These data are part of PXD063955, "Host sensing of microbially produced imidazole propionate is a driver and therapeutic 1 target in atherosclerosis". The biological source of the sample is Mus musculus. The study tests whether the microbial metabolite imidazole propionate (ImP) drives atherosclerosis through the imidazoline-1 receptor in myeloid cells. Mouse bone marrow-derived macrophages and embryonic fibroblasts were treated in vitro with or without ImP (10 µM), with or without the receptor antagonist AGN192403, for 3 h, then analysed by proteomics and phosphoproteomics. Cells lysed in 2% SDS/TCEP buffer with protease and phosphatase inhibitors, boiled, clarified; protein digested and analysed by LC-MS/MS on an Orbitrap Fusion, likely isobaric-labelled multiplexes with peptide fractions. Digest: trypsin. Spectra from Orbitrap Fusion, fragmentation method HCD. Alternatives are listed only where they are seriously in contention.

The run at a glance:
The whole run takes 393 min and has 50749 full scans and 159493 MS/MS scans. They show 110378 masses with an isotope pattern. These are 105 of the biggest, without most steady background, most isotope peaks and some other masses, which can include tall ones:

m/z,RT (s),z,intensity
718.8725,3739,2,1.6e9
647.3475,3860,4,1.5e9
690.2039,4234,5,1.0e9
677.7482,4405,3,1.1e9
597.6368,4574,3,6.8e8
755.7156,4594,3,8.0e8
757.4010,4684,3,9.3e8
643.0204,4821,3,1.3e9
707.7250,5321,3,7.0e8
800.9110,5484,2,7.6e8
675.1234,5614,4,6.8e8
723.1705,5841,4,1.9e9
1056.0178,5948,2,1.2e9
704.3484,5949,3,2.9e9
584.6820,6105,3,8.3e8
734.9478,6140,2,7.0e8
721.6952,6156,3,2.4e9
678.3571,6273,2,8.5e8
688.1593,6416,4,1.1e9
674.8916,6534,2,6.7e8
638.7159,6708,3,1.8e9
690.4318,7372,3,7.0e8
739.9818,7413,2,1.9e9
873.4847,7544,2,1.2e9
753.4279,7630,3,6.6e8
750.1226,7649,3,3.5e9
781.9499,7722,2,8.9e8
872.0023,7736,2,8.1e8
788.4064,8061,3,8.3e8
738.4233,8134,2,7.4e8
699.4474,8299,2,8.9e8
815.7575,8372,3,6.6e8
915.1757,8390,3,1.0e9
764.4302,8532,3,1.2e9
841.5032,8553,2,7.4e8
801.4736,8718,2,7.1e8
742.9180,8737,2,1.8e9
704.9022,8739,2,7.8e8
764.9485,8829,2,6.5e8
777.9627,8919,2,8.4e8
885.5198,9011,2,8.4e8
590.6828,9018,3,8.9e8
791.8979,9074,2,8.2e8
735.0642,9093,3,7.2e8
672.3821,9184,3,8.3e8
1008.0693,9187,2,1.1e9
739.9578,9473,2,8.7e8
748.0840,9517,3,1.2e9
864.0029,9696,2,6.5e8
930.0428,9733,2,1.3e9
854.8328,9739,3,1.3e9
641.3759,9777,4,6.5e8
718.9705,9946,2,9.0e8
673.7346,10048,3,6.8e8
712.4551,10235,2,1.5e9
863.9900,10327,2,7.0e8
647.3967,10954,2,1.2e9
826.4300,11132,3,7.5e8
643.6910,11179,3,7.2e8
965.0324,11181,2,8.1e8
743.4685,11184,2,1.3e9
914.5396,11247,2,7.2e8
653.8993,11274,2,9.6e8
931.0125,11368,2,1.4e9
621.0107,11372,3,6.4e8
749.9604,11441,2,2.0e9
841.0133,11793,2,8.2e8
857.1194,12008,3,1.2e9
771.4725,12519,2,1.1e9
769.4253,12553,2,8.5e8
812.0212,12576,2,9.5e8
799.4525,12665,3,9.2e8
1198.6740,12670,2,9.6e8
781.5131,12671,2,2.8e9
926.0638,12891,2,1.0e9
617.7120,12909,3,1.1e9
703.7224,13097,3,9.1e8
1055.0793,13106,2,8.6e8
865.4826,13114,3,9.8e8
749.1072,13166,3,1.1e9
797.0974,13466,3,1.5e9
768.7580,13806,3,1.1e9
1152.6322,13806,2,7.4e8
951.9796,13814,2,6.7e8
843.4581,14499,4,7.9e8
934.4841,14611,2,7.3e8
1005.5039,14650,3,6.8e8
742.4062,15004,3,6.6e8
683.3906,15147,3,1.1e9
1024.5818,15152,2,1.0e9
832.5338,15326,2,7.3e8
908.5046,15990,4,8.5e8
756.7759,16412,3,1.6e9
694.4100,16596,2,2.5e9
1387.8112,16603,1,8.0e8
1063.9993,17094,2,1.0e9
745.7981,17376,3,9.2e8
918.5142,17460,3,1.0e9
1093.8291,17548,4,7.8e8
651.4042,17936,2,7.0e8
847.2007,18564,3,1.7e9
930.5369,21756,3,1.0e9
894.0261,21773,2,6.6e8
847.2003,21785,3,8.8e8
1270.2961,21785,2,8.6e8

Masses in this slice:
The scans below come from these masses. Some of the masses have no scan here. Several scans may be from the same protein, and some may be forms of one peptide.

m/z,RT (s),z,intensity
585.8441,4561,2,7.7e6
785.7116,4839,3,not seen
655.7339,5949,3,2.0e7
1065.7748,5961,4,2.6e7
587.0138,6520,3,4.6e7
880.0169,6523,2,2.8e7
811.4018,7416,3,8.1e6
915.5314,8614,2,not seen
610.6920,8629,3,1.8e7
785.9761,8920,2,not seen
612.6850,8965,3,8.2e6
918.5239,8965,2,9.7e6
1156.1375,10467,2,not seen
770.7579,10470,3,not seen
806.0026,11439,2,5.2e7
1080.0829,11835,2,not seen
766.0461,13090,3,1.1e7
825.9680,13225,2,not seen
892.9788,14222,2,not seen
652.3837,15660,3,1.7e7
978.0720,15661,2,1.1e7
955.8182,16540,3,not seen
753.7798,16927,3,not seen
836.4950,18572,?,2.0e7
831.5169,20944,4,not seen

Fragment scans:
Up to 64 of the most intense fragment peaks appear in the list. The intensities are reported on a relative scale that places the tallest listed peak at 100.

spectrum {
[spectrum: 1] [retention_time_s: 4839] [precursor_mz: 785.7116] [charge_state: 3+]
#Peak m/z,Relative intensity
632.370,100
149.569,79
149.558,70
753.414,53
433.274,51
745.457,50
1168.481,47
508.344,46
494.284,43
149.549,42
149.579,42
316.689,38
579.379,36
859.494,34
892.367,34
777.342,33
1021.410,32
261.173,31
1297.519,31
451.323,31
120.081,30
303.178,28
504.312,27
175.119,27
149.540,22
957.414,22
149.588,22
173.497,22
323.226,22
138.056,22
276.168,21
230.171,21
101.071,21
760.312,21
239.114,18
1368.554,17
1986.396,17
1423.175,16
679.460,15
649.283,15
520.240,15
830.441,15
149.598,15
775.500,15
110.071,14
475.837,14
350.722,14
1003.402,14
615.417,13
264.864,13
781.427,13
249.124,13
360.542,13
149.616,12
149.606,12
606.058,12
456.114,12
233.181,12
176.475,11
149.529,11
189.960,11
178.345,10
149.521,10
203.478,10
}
Top hit: (tmtpro)-QAQLNQAEFEDQEDETR
Assignment confidence: highly likely
From: MKIAA0187 protein (Bms1, Q6ZQH0)
Assigned peaks: 175.119 [y1 +R] | 276.168 [y2 +T] | 520.240 [y4 +DE] | 649.283 [y5 +E] | 777.342 [y6 +Q] | 892.367 [y7 +D] | 1021.410 [y8 +E] | 1168.481 [y9 +F] | 1297.519 [y10 +E] | 1368.554 [y11 +A] | 433.274 [b1 +(tmtpro)-Q] | 504.312 [b2 +A] | 632.370 [b3 +Q] | 745.457 [b4 +L] | 859.494 [b5 +N] | 760.312 [y6-NH3] | 1003.402 [y8-H2O] | 101.071 [imm Q] | 120.081 [imm F]

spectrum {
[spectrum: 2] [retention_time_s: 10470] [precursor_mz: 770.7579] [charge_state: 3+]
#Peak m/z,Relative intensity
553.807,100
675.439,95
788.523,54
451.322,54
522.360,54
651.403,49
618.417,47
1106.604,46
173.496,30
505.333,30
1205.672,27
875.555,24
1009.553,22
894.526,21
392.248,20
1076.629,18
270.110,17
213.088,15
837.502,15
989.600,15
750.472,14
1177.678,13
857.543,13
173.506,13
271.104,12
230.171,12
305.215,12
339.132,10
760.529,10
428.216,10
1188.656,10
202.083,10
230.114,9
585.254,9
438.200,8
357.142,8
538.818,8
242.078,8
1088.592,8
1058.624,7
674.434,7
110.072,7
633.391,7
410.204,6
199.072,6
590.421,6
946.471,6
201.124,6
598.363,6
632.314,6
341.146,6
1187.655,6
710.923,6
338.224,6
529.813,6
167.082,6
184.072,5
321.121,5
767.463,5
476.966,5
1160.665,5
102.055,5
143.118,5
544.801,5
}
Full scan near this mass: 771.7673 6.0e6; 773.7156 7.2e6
Top hit: (tmtpro)-SLLGLSNSEPNGSVEAK(tmtpro)
Assignment confidence: highly likely
From: Striatin-3 (Strn3, Q9ERG2)
Assigned peaks: 451.322 [y1 +K(tmtpro)] | 522.360 [y2 +A] | 651.403 [y3 +E] | 750.472 [y4 +V] | 837.502 [y5 +S] | 894.526 [y6 +G] | 392.248 [b1 +(tmtpro)-S] | 505.333 [b2 +L] | 618.417 [b3 +L] | 675.439 [b4 +G] | 788.523 [b5 +L] | 875.555 [b6 +S] | 989.600 [b7 +N] | 1076.629 [b8 +S] | 1205.672 [b9 +E] | 633.391 [y3-H2O] | 1088.592 [y8-NH3] | 544.801 [y8-NH3^2] | 857.543 [b6-H2O] | 1058.624 [b8-H2O] | 1187.655 [b9-H2O] | 1188.656 [b9-NH3] | 590.421 [a3] | 760.529 [a5] | 1177.678 [a9] | 184.072 [int SN-H2O] | 201.124 [int LS] | 202.083 [int SN] | 341.146 [int EPN] | 102.055 [imm E] | 305.215 [whole tag]

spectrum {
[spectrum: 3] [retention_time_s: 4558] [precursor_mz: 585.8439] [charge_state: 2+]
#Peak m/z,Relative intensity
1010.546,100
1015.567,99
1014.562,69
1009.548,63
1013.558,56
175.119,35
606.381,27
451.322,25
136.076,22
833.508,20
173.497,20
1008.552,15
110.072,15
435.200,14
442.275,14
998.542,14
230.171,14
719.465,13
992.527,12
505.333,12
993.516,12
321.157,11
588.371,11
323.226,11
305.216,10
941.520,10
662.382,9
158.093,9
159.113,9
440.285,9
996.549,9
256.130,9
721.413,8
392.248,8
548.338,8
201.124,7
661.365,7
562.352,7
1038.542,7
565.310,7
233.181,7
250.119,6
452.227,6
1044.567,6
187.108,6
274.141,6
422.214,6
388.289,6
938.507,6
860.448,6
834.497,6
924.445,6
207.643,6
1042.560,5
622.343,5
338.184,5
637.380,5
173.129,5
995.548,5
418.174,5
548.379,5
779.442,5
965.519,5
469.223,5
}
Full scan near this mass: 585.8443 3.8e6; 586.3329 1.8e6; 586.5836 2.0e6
Top hit: (tmtpro)-SLQSLYR
Assignment confidence: more likely than not
Not ruled out: (tmtpro)-SSLQLYR - less likely
From: Transcription factor RFX3 (Rfx3, P48381), if the peptide is right
Assigned peaks (best match): 175.119 [y1 +R] | 338.184 [y2 +Y] | 779.442 [y6] | 392.248 [b1 +(tmtpro)-S] | 505.333 [b2 +L] | 833.508 [b5 +QSL] | 158.093 [y1-NH3] | 321.157 [y2-NH3] | 136.076 [imm Y] | 305.216 [whole tag]

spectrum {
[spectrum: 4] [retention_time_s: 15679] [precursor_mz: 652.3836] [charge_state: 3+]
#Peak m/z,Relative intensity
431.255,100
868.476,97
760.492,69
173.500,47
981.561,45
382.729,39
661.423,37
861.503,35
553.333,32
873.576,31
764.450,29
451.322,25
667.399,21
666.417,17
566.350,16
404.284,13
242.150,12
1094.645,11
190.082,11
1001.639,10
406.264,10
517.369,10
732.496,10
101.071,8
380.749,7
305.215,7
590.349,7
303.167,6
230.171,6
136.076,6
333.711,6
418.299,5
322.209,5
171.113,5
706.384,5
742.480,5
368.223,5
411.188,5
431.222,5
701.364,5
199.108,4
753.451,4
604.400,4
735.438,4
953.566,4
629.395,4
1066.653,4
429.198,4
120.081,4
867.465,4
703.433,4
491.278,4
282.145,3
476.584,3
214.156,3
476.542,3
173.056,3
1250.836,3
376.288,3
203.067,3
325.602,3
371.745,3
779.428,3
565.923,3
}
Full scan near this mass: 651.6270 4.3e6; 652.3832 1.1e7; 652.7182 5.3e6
Top hit: (tmtpro)-TFISDLLPPTDK(tmtpro)
Assignment confidence: almost certain
From: HEAT repeat-containing protein 3 (Heatr3, Q8BQM4)
Assigned peaks: 451.322 [y1 +K(tmtpro)] | 566.350 [y2 +D] | 667.399 [y3 +T] | 764.450 [y4 +P] | 382.729 [y4^2] | 861.503 [y5 +P] | 431.255 [y5^2] | 406.264 [b1 +(tmtpro)-T] | 553.333 [b2 +F] | 666.417 [b3 +I] | 753.451 [b4 +S] | 868.476 [b5 +D] | 981.561 [b6 +L] | 1094.645 [b7 +L] | 735.438 [b4-H2O] | 953.566 [a6] | 1066.653 [a7] | 171.113 [int PT-CO] | 199.108 [int PT] | 203.067 [int SD] | 411.188 [int PPTD] | 120.081 [imm F] | 305.215 [whole tag]

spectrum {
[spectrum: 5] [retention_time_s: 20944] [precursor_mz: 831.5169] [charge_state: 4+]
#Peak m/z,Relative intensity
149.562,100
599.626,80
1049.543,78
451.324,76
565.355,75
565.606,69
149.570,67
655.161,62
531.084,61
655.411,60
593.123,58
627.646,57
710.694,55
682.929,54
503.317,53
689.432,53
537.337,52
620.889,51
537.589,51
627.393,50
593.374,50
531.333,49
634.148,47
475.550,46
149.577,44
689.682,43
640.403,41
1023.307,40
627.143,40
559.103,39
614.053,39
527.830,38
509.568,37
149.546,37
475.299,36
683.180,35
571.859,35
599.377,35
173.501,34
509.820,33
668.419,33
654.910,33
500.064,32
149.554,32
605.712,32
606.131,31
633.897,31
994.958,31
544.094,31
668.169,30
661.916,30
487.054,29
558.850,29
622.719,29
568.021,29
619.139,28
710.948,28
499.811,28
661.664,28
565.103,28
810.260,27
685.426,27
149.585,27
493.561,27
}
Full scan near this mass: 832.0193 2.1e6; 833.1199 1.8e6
Top hit: unidentified

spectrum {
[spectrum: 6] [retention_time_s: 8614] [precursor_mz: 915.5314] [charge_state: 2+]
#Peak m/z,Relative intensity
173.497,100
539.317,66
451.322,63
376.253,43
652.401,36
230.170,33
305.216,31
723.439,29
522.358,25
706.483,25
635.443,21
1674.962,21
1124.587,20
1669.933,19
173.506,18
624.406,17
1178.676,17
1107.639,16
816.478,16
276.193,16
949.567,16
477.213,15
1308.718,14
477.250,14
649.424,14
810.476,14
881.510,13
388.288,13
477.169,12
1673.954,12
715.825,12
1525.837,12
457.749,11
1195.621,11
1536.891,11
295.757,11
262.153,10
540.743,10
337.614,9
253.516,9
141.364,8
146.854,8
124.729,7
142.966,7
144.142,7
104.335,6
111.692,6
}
Top hit: (tmtpro)-AYIASAGADALAK(tmtpro)
Assignment confidence: almost certain
From: Striatin-3 (Strn3, Q9ERG2)
Assigned peaks: 451.322 [y1 +K(tmtpro)] | 522.358 [y2 +A] | 635.443 [y3 +L] | 706.483 [y4 +A] | 949.567 [y7 +GAD] | 1107.639 [y9 +SA] | 1178.676 [y10 +A] | 376.253 [b1 +(tmtpro)-A] | 539.317 [b2 +Y] | 652.401 [b3 +I] | 723.439 [b4 +A] | 810.476 [b5 +S] | 881.510 [b6 +A] | 1124.587 [b9 +GAD] | 1195.621 [b10 +A] | 1308.718 [b11 +L] | 624.406 [a3] | 305.216 [whole tag]

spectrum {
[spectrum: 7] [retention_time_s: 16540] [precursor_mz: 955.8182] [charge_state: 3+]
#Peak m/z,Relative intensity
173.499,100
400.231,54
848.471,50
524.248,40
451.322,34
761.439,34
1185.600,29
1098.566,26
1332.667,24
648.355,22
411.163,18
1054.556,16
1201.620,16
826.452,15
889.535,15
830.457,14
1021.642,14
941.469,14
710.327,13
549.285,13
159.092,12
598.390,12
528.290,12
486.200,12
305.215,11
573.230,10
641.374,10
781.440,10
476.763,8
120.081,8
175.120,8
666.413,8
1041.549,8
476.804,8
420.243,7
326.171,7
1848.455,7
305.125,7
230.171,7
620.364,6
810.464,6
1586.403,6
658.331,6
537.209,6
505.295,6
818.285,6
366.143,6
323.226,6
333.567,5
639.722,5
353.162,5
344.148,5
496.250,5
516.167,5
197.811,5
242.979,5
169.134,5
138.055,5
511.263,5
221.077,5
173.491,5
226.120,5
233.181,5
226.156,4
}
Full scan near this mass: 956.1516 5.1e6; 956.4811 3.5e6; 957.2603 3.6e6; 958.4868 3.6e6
Top hit: (tmtpro)-DEVLSPSWDSLFSGSQGQLQPGAR
Assignment confidence: almost certain
From: Collagen alpha-1(XVIII) chain (Col18a1, P39061)
Assigned peaks: 175.120 [y1 +R] | 400.231 [y4 +PGA] | 528.290 [y5 +Q] | 641.374 [y6 +L] | 826.452 [y8 +GQ] | 1041.549 [y10 +SQ] | 1098.566 [y11 +G] | 1185.600 [y12 +S] | 1332.667 [y13 +F] | 420.243 [b1 +(tmtpro)-D] | 549.285 [b2 +E] | 648.355 [b3 +V] | 761.439 [b4 +L] | 848.471 [b5 +S] | 511.263 [y5-NH3] | 658.331 [y13-NH3^2] | 830.457 [b5-H2O] | 620.364 [a3] | 226.120 [int QP] | 486.200 [int PSWD] | 573.230 [int PSWDS] | 120.081 [imm F] | 159.092 [imm W] | 305.215 [whole tag]

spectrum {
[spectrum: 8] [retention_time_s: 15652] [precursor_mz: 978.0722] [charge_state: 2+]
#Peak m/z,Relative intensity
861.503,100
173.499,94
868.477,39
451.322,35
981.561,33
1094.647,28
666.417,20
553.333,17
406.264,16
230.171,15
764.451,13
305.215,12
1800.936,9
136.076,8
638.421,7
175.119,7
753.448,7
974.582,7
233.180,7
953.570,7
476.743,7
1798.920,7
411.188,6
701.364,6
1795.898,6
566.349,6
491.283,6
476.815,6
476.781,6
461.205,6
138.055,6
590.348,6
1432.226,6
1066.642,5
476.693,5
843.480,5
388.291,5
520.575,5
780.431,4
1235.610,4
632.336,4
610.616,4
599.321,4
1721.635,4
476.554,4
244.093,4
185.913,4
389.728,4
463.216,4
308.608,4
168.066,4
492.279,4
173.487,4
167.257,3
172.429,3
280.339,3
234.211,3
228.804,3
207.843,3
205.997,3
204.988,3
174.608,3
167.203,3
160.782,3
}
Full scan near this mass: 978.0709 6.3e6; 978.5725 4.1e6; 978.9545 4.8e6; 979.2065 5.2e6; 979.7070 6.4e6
Same neutral mass as scan 4, in a different charge state and at about the same time. Recurring here: scan 4's b4, b5, b6, b7, y1, y2, y4 and y5.
Top hit: (tmtpro)-TFISDLLPPTDK(tmtpro)
Assignment confidence: almost certain
From: HEAT repeat-containing protein 3 (Heatr3, Q8BQM4)
Assigned peaks: 451.322 [y1 +K(tmtpro)] | 566.349 [y2 +D] | 764.451 [y4 +PT] | 861.503 [y5 +P] | 974.582 [y6 +L] | 406.264 [b1 +(tmtpro)-T] | 553.333 [b2 +F] | 666.417 [b3 +I] | 753.448 [b4 +S] | 868.477 [b5 +D] | 981.561 [b6 +L] | 1094.647 [b7 +L] | 638.421 [a3] | 953.570 [a6] | 411.188 [int PPTD] | 305.215 [whole tag]

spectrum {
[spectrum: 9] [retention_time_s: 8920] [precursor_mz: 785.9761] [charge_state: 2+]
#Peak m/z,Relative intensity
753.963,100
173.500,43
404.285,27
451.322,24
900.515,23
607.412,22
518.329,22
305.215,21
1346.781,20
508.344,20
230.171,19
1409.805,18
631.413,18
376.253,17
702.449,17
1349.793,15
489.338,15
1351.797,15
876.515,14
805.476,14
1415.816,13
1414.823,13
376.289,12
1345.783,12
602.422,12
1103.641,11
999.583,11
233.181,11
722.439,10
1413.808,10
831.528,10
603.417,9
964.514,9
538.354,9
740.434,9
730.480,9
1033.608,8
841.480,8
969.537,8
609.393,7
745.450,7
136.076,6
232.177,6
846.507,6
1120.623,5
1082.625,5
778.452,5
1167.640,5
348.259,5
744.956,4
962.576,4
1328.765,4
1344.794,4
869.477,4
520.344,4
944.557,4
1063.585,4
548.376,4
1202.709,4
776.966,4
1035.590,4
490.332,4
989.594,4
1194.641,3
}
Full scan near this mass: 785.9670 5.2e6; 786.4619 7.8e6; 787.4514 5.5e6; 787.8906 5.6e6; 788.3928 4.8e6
Top hit: (tmtpro)-ALLQTMASK(tmtpro)
Assignment confidence: almost certain
From: HEAT repeat-containing protein 3 (Heatr3, Q8BQM4)
Assigned peaks: 451.322 [y1 +K(tmtpro)] | 538.354 [y2 +S] | 609.393 [y3 +A] | 740.434 [y4 +M] | 841.480 [y5 +T] | 969.537 [y6 +Q] | 1082.625 [y7 +L] | 376.253 [b1 +(tmtpro)-A] | 489.338 [b2 +L] | 602.422 [b3 +L] | 730.480 [b4 +Q] | 831.528 [b5 +T] | 962.576 [b6 +M] | 1033.608 [b7 +A] | 520.344 [y2-H2O] | 944.557 [b6-H2O] | 348.259 [a1] | 305.215 [whole tag]
Likely also present: (tmtpro)-VNLAM(ox)DVGK(tmtpro) [z=2] - 508.344 [y2] | 518.329 [b2] | 607.412 [y3] | 631.413 [b3] | 702.449 [b4] | 722.439 [y4] | 869.477 [y5] | 964.514 [b6] | 1063.585 [b7] | 1167.640 [y8]

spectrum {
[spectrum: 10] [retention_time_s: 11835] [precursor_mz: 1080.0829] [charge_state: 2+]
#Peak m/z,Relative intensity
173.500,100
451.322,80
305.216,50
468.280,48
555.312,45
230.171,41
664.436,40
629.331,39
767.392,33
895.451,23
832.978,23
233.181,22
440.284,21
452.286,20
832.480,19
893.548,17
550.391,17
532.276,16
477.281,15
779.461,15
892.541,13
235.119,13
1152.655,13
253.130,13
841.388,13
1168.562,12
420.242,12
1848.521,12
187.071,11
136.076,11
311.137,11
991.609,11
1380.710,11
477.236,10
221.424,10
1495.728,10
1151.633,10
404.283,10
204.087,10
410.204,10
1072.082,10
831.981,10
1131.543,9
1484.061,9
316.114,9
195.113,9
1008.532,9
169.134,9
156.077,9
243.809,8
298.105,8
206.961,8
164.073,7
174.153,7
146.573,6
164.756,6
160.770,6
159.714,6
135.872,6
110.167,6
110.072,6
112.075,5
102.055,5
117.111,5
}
Top hit: (tmtpro)-YSPDQLC(cam)VLDNVK(tmtpro)
Assignment confidence: almost certain
From: HEAT repeat-containing protein 3 (Heatr3, Q8BQM4)
Assigned peaks: 451.322 [y1 +K(tmtpro)] | 550.391 [y2 +V] | 664.436 [y3 +N] | 779.461 [y4 +D] | 892.541 [y5 +L] | 991.609 [y6 +V] | 1151.633 [y7 +C(cam)] | 468.280 [b1 +(tmtpro)-Y] | 555.312 [b2 +S] | 767.392 [b4 +PD] | 895.451 [b5 +Q] | 1008.532 [b6 +L] | 1168.562 [b7 +C(cam)] | 1380.710 [b9 +VL] | 1495.728 [b10 +D] | 440.284 [a1] | 136.076 [imm Y] | 305.216 [whole tag]

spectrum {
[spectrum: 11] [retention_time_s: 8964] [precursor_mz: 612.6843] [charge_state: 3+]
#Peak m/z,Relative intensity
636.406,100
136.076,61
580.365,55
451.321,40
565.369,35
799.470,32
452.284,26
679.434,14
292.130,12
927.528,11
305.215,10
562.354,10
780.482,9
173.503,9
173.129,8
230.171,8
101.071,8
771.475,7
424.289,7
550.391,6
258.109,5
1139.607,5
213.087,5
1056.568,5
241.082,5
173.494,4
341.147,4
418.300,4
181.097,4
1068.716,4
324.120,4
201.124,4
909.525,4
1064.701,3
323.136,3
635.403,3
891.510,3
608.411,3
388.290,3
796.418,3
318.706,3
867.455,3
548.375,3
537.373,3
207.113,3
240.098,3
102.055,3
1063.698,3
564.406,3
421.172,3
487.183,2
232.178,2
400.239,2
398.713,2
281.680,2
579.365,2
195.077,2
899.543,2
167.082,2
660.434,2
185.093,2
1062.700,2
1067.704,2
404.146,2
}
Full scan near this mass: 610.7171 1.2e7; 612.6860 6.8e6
Top hit: (tmtpro)-FIAYQETVEK(tmtpro)
Assignment confidence: almost certain
From: HEAT repeat-containing protein 3 (Heatr3, Q8BQM4)
Assigned peaks: 451.321 [y1 +K(tmtpro)] | 580.365 [y2 +E] | 679.434 [y3 +V] | 780.482 [y4 +T] | 909.525 [y5 +E] | 452.284 [b1 +(tmtpro)-F] | 565.369 [b2 +I] | 636.406 [b3 +A] | 799.470 [b4 +Y] | 927.528 [b5 +Q] | 1056.568 [b6 +E] | 562.354 [y2-H2O] | 281.680 [y2-H2O^2] | 891.510 [y5-H2O] | 1139.607 [b7-H2O] | 424.289 [a1] | 537.373 [a2] | 608.411 [a3] | 771.475 [a4] | 173.129 [int TV-CO] | 201.124 [int TV] | 240.098 [int QE-H2O] | 258.109 [int QE] | 292.130 [int YQ] | 421.172 [int YQE] | 101.071 [imm Q] | 102.055 [imm E] | 136.076 [imm Y] | 305.215 [whole tag]

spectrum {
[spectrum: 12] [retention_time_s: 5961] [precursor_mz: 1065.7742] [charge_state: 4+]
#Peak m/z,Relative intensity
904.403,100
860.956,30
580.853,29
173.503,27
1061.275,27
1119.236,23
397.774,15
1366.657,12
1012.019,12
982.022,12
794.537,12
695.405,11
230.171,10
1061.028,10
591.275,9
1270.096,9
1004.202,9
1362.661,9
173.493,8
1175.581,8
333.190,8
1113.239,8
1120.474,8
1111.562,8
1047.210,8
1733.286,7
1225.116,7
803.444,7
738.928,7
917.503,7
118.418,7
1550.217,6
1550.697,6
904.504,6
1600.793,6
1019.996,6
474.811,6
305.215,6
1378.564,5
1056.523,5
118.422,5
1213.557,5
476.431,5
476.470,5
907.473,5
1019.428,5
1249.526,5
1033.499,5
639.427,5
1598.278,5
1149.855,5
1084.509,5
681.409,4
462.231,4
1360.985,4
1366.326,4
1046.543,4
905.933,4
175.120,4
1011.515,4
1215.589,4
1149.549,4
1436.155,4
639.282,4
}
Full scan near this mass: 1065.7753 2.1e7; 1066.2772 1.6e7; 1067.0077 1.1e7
Top hit: (tmtpro)-GK(tmtpro)PGPDTQSEDIEEEEVK(tmtpro)EETDPSEEESAR at M+1
Assignment confidence: almost certain
From: MKIAA0187 protein (Bms1, Q6ZQH0)
Assigned peaks: 175.120 [y1 +R] | 333.190 [y3 +SA] | 462.231 [y4 +E] | 591.275 [y5 +E] | 904.403 [y8 +PSE] | 1019.428 [y9 +D] | 1120.474 [y10 +T] | 1249.526 [y11 +E] | 1378.564 [y12 +E] | 905.933 [y13^2 +K(tmtpro)] | 1019.996 [y15^2 +EV] | 1084.509 [y16^2 +E] | 1213.557 [y18^2 +EE] | 1270.096 [y19^2 +I] | 1550.217 [y24^2] | 1733.286 [y28^2] | 794.537 [b2 +(tmtpro)-GK(tmtpro)] | 397.774 [b2^2] | 474.811 [b4^2 +PG] | 580.853 [b6^2 +PD] | 695.405 [b8^2 +TQ] | 738.928 [b9^2 +S] | 803.444 [b10^2 +E] | 860.956 [b11^2 +D] | 917.503 [b12^2 +I] | 982.022 [b13^2 +E] | 1046.543 [b14^2 +E] | 1175.581 [b16^2 +EE] | 1225.116 [b17^2 +V] | 1004.202 [b19^3 +K(tmtpro)E] | 1047.210 [b20^3 +E] | 1119.236 [b22^3 +TD] | 1061.028 [precursor-H2O^4] | 1061.275 [precursor-NH3^4] | 305.215 [whole tag]

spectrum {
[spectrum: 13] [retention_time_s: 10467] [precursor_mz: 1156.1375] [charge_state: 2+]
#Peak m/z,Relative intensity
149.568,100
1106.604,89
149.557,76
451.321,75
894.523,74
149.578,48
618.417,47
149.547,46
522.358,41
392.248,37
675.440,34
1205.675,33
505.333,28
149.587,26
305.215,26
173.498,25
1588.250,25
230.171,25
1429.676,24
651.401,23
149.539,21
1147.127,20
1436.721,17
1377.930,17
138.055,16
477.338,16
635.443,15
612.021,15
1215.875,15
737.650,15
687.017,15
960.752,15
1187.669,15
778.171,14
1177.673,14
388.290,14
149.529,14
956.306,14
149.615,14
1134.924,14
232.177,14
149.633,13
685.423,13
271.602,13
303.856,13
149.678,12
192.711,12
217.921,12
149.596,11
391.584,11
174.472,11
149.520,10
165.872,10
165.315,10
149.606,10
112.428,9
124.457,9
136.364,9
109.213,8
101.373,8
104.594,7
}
Compared with scan 2, this peptide measures about 1.01 Da heavier. Recurring here: scan 2's b2, b3, b4, b9, y1, y2, y3 and y6.
Top hit: (tmtpro)-SLLGLSNSEPN(deam)GSVEAK(tmtpro)
Assignment confidence: highly likely
From: Striatin-3 (Strn3, Q9ERG2)
Assigned peaks: 451.321 [y1 +K(tmtpro)] | 522.358 [y2 +A] | 651.401 [y3 +E] | 894.523 [y6 +GSV] | 1106.604 [y8 +PN(deam)] | 1436.721 [y11 +NSE] | 392.248 [b1 +(tmtpro)-S] | 505.333 [b2 +L] | 618.417 [b3 +L] | 675.440 [b4 +G] | 1205.675 [b9] | 1187.669 [b9-H2O] | 477.338 [a2] | 1177.673 [a9] | 1147.127 [precursor-H2O^2] | 305.215 [whole tag]

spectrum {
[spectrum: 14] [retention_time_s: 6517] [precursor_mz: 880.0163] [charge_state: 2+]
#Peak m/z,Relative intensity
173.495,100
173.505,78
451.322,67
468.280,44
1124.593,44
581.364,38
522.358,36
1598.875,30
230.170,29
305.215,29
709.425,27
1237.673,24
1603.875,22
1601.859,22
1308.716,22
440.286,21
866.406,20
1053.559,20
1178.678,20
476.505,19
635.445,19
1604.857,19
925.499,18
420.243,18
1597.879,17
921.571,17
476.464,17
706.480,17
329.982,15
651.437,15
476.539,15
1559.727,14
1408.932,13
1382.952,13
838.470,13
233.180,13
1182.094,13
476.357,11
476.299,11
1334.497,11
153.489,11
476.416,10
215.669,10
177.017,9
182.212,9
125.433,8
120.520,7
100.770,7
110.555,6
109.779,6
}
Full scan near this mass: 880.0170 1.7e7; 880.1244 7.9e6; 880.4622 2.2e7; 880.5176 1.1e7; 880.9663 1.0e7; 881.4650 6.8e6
Against scan 6, this peptide measures about 71.03 Da lighter. Shared peaks include scan 6's y1, y2, y3, y4 and y10. Moved by the same mass: that scan's b2 to 468.280 (b1 here), b3 to 581.364 (b2 here), b9 to 1053.559 (b8 here), b10 to 1124.593 (b9 here), b11 to 1237.673 (b10 here).
Top hit: (tmtpro)-YIASAGADALAK(tmtpro)
Assignment confidence: almost certain
From: Striatin-3 (Strn3, Q9ERG2) (or a close relative)
Assigned peaks: 451.322 [y1 +K(tmtpro)] | 522.358 [y2 +A] | 635.445 [y3 +L] | 706.480 [y4 +A] | 1178.678 [y10] | 468.280 [b1 +(tmtpro)-Y] | 581.364 [b2 +I] | 1053.559 [b8] | 1124.593 [b9 +A] | 1237.673 [b10 +L] | 1308.716 [b11 +A] | 440.286 [a1] | 305.215 [whole tag]

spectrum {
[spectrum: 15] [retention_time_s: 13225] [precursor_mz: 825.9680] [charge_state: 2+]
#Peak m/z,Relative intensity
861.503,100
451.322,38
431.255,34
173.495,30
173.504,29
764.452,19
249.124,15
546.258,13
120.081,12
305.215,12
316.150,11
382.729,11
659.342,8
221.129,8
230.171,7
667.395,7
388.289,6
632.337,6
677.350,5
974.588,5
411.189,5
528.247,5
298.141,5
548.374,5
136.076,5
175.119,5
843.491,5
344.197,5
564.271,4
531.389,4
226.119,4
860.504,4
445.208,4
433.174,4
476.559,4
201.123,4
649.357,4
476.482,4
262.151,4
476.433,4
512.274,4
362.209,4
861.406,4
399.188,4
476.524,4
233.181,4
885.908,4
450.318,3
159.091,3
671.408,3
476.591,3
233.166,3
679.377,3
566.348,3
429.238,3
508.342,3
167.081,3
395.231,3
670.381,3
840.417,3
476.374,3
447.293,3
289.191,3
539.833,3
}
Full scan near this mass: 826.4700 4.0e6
Against scan 4, the neutral mass is about 304.21 Da lighter. The peaks in common include scan 4's y1, y2, y3, y4 and y5. Moved by the same mass: scan 4's b2 to 249.124, b3 to 362.209, b5 to 564.271, b6 to 677.350.
Top hit: TFISDLLPPTDK(tmtpro)
Assignment confidence: almost certain
From: HEAT repeat-containing protein 3 (Heatr3, Q8BQM4)
Assigned peaks: 451.322 [y1 +K(tmtpro)] | 566.348 [y2 +D] | 667.395 [y3 +T] | 764.452 [y4 +P] | 861.503 [y5 +P] | 974.588 [y6 +L] | 249.124 [b2 +TF] | 362.209 [b3 +I] | 564.271 [b5 +SD] | 677.350 [b6 +L] | 843.491 [y5-H2O] | 344.197 [b3-H2O] | 546.258 [b5-H2O] | 659.342 [b6-H2O] | 221.129 [a2] | 649.357 [a6] | 201.123 [int IS] | 298.141 [int ISD-H2O] | 316.150 [int ISD] | 411.189 [int PPTD] | 429.238 [int ISDL] | 120.081 [imm F] | 305.215 [whole tag]

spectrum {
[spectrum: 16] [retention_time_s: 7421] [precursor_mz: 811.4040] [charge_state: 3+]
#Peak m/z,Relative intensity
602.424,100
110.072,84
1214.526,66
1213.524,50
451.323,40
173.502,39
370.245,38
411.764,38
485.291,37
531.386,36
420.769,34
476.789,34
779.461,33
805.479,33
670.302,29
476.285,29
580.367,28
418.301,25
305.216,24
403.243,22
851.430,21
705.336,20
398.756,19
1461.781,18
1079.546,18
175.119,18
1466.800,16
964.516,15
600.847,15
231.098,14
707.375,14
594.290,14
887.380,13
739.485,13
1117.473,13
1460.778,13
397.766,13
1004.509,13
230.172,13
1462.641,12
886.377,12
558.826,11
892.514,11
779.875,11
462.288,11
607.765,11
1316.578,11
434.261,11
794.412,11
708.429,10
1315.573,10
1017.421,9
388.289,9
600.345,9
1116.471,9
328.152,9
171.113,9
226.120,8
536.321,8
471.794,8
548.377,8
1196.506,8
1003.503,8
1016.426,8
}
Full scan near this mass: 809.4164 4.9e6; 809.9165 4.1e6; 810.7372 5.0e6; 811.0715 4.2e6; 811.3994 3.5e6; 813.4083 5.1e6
Top hit: (tmtpro)-EC(cam)LSGLDSNEMSPQEK(tmtpro)
Assignment confidence: almost certain
From: HEAT repeat-containing protein 3 (Heatr3, Q8BQM4)
Assigned peaks: 451.323 [y1 +K(tmtpro)] | 580.367 [y2 +E] | 708.429 [y3 +Q] | 805.479 [y4 +P] | 403.243 [y4^2] | 892.514 [y5 +S] | 434.261 [b1 +(tmtpro)-E] | 594.290 [b2 +C(cam)] | 707.375 [b3 +L] | 794.412 [b4 +S] | 851.430 [b5 +G] | 964.516 [b6 +L] | 1079.546 [b7 +D] | 305.216 [whole tag]

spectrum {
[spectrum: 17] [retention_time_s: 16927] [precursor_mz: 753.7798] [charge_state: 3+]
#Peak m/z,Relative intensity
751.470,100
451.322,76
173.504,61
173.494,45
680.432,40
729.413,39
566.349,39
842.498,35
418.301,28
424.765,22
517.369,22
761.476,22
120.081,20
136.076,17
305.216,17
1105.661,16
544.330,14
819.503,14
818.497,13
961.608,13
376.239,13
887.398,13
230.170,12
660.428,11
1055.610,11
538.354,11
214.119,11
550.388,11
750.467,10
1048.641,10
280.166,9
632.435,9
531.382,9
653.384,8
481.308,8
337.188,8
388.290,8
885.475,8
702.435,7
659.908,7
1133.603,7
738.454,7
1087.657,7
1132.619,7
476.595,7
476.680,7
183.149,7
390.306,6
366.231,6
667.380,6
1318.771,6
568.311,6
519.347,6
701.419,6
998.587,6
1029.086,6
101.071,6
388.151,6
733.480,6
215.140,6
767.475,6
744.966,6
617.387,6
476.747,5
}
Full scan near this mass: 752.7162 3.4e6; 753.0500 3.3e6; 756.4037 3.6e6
Top hit: (tmtpro)-LVYAPLSGVGGVLYDK(tmtpro)
Assignment confidence: almost certain
From: MKIAA0187 protein (Bms1, Q6ZQH0)
Assigned peaks: 451.322 [y1 +K(tmtpro)] | 566.349 [y2 +D] | 729.413 [y3 +Y] | 842.498 [y4 +L] | 998.587 [y6 +GV] | 1055.610 [y7 +G] | 418.301 [b1 +(tmtpro)-L] | 517.369 [b2 +V] | 680.432 [b3 +Y] | 751.470 [b4 +A] | 961.608 [b6 +PL] | 1048.641 [b7 +S] | 1105.661 [b8 +G] | 1318.771 [b11 +VGG] | 1087.657 [b8-H2O] | 390.306 [a1] | 214.119 [int GVG] | 136.076 [imm Y] | 305.216 [whole tag]

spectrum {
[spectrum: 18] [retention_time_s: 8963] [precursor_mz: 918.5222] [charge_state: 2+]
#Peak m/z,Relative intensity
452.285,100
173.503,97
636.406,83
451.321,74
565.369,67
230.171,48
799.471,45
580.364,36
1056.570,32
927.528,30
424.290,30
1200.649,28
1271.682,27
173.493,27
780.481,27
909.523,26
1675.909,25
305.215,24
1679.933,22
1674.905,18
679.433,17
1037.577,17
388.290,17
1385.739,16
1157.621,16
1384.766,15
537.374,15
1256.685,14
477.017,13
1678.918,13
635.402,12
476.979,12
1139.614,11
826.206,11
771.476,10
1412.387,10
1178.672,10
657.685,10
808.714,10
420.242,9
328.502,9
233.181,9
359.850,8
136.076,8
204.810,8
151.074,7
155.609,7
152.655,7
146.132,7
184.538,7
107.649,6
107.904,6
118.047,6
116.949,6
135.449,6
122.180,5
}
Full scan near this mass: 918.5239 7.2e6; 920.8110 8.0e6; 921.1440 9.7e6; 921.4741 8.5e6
Same neutral mass as scan 11, at another charge and at about the same time. The peaks in common include scan 11's b4, b5, b6, y1, y2, y3, y4 and y5.
Top hit: (tmtpro)-FIAYQETVEK(tmtpro)
Assignment confidence: almost certain
From: HEAT repeat-containing protein 3 (Heatr3, Q8BQM4)
Assigned peaks: 451.321 [y1 +K(tmtpro)] | 580.364 [y2 +E] | 679.433 [y3 +V] | 780.481 [y4 +T] | 909.523 [y5 +E] | 1037.577 [y6 +Q] | 1200.649 [y7 +Y] | 1271.682 [y8 +A] | 1384.766 [y9 +I] | 452.285 [b1 +(tmtpro)-F] | 565.369 [b2 +I] | 636.406 [b3 +A] | 799.471 [b4 +Y] | 927.528 [b5 +Q] | 1056.570 [b6 +E] | 1157.621 [b7 +T] | 1256.685 [b8 +V] | 1385.739 [b9 +E] | 1139.614 [b7-H2O] | 424.290 [a1] | 537.374 [a2] | 771.476 [a4] | 136.076 [imm Y] | 305.215 [whole tag]

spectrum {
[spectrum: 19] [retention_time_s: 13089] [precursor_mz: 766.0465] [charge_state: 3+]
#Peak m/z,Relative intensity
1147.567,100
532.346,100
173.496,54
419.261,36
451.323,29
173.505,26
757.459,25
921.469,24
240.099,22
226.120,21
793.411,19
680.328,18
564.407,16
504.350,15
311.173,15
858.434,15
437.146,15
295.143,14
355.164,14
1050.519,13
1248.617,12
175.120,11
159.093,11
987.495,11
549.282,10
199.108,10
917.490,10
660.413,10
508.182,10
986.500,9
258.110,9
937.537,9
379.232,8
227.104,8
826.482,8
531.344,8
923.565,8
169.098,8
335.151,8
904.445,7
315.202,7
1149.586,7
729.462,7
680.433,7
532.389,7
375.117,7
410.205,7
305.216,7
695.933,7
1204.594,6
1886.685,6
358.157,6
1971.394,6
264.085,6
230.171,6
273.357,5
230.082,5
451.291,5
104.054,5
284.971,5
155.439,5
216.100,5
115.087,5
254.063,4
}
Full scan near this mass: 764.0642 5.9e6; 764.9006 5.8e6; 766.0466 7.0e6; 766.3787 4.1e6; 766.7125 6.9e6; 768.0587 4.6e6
Top hit: (tmtpro)-NIPQC(cam)MTPEQLMTLC(cam)R
Assignment confidence: almost certain
From: HEAT repeat-containing protein 3 (Heatr3, Q8BQM4)
Assigned peaks: 175.120 [y1 +R] | 335.151 [y2 +C(cam)] | 549.282 [y4 +TL] | 680.328 [y5 +M] | 793.411 [y6 +L] | 921.469 [y7 +Q] | 1050.519 [y8 +E] | 1147.567 [y9 +P] | 1248.617 [y10 +T] | 419.261 [b1 +(tmtpro)-N] | 532.346 [b2 +I] | 757.459 [b4 +PQ] | 917.490 [b5 +C(cam)] | 1149.586 [b7 +MT] | 904.445 [y7-NH3] | 504.350 [a2] | 729.462 [a4] | 199.108 [int TP] | 226.120 [int PQ] | 227.104 [int PE] | 240.099 [int EQ-H2O] | 258.110 [int EQ] | 355.164 [int PEQ] | 104.054 [imm M] | 305.216 [whole tag]

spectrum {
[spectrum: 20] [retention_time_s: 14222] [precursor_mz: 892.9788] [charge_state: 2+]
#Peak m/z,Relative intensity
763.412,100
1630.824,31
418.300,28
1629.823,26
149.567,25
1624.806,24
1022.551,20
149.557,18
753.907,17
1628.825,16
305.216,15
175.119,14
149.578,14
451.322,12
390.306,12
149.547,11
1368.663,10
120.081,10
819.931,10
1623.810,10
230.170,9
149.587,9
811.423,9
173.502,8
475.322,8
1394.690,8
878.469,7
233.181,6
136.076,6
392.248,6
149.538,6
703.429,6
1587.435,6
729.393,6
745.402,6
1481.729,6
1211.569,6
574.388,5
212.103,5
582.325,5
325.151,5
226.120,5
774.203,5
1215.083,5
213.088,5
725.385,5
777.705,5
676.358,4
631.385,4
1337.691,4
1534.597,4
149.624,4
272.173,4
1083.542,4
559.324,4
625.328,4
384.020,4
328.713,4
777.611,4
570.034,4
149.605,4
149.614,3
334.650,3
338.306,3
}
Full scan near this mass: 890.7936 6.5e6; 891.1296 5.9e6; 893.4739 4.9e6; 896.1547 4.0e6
Top hit: (tmtpro)-LGVEFGDPASSVFR
Assignment confidence: highly likely
From: 2',5'-phosphodiesterase 12 (Pde12, Q3TIU4)
Assigned peaks: 175.119 [y1 +R] | 763.412 [y7] | 1211.569 [y11] | 418.300 [b1 +(tmtpro)-L] | 475.322 [b2 +G] | 574.388 [b3 +V] | 703.429 [b4 +E] | 1022.551 [b7 +FGD] | 745.402 [y7-H2O] | 390.306 [a1] | 120.081 [imm F] | 305.216 [whole tag]

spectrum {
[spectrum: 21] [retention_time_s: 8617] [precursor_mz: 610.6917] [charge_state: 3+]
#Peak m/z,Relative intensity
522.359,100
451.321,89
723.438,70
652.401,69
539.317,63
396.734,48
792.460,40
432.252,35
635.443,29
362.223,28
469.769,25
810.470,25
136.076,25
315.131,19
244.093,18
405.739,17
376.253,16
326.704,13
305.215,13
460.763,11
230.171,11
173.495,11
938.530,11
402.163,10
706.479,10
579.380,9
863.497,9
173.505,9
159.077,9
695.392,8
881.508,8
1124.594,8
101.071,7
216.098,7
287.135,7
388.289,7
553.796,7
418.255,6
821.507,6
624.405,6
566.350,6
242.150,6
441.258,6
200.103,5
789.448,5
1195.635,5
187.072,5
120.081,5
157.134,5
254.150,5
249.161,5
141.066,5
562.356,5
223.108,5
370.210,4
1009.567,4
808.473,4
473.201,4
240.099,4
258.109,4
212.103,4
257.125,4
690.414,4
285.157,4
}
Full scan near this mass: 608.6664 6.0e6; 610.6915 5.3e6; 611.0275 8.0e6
Same neutral mass as scan 6, at another charge and at about the same time. Recurring here: that scan's b5, b6, b9, b10, y1, y2, y3 and y4.
Top hit: (tmtpro)-AYIASAGADALAK(tmtpro)
Assignment confidence: almost certain
From: Striatin-3 (Strn3, Q9ERG2)
Assigned peaks: 451.321 [y1 +K(tmtpro)] | 522.359 [y2 +A] | 635.443 [y3 +L] | 706.479 [y4 +A] | 821.507 [y5 +D] | 376.253 [b1 +(tmtpro)-A] | 539.317 [b2 +Y] | 652.401 [b3 +I] | 723.438 [b4 +A] | 810.470 [b5 +S] | 881.508 [b6 +A] | 938.530 [b7 +G] | 1009.567 [b8 +A] | 1124.594 [b9 +D] | 1195.635 [b10 +A] | 792.460 [b5-H2O] | 863.497 [b6-H2O] | 624.405 [a3] | 141.066 [int AS-H2O] | 159.077 [int AS] | 187.072 [int AD] | 200.103 [int AGA] | 216.098 [int SAG] | 244.093 [int GAD] | 258.109 [int ADA] | 287.135 [int ASAG] | 315.131 [int AGAD] | 136.076 [imm Y] | 305.215 [whole tag]

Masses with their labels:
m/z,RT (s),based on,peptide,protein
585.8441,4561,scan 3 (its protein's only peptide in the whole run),(tmtpro)-SLQSLYR (uncertain),"Rfx3, if the peptide is right (rests on one peptide)"
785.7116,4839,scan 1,(tmtpro)-QAQLNQAEFEDQEDETR,Bms1
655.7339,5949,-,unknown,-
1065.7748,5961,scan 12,(tmtpro)-GK(tmtpro)PGPDTQSEDIEEEEVK(tmtpro)EETDPSEEESAR at M+1,Bms1
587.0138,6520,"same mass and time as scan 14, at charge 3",(tmtpro)-YIASAGADALAK(tmtpro),Strn3 (or a close relative)
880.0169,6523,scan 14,(tmtpro)-YIASAGADALAK(tmtpro),Strn3 (or a close relative)
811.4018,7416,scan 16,(tmtpro)-EC(cam)LSGLDSNEMSPQEK(tmtpro),Heatr3
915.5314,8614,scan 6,(tmtpro)-AYIASAGADALAK(tmtpro),Strn3
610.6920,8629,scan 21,(tmtpro)-AYIASAGADALAK(tmtpro),Strn3
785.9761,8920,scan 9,(tmtpro)-ALLQTMASK(tmtpro),Heatr3
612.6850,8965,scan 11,(tmtpro)-FIAYQETVEK(tmtpro),Heatr3
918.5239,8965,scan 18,(tmtpro)-FIAYQETVEK(tmtpro),Heatr3
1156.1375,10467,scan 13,(tmtpro)-SLLGLSNSEPN(deam)GSVEAK(tmtpro),Strn3
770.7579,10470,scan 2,(tmtpro)-SLLGLSNSEPNGSVEAK(tmtpro),Strn3
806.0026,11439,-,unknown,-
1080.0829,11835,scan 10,(tmtpro)-YSPDQLC(cam)VLDNVK(tmtpro),Heatr3
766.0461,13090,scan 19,(tmtpro)-NIPQC(cam)MTPEQLMTLC(cam)R,Heatr3
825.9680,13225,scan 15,TFISDLLPPTDK(tmtpro),Heatr3
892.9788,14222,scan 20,(tmtpro)-LGVEFGDPASSVFR,Pde12
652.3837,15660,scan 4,(tmtpro)-TFISDLLPPTDK(tmtpro),Heatr3
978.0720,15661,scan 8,(tmtpro)-TFISDLLPPTDK(tmtpro),Heatr3
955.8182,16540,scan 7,(tmtpro)-DEVLSPSWDSLFSGSQGQLQPGAR,Col18a1
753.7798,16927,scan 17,(tmtpro)-LVYAPLSGVGGVLYDK(tmtpro),Bms1
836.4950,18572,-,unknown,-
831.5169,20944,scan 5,unknown,-

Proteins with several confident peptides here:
- Scans 1, 12 and 17: 3 peptides of MKIAA0187 protein (Bms1, Q6ZQH0). These scans cover residues 337-352, 800-829 and 865-881 of its 1287 residues.
- Scans 2, 6, 13, 14 and 21: 3 peptides of Striatin-3 (Strn3, Q9ERG2). These scans cover residues 202-218 and 781-793 of its 796 residues. 1 of the peptides could also come from a close relative.
- Scans 4, 8, 9, 10, 11, 15, 16, 18 and 19: 6 peptides of HEAT repeat-containing protein 3 (Heatr3, Q8BQM4). These scans cover residues 133-148, 339-350, 520-544, 648-660 and 666-675 of its 679 residues.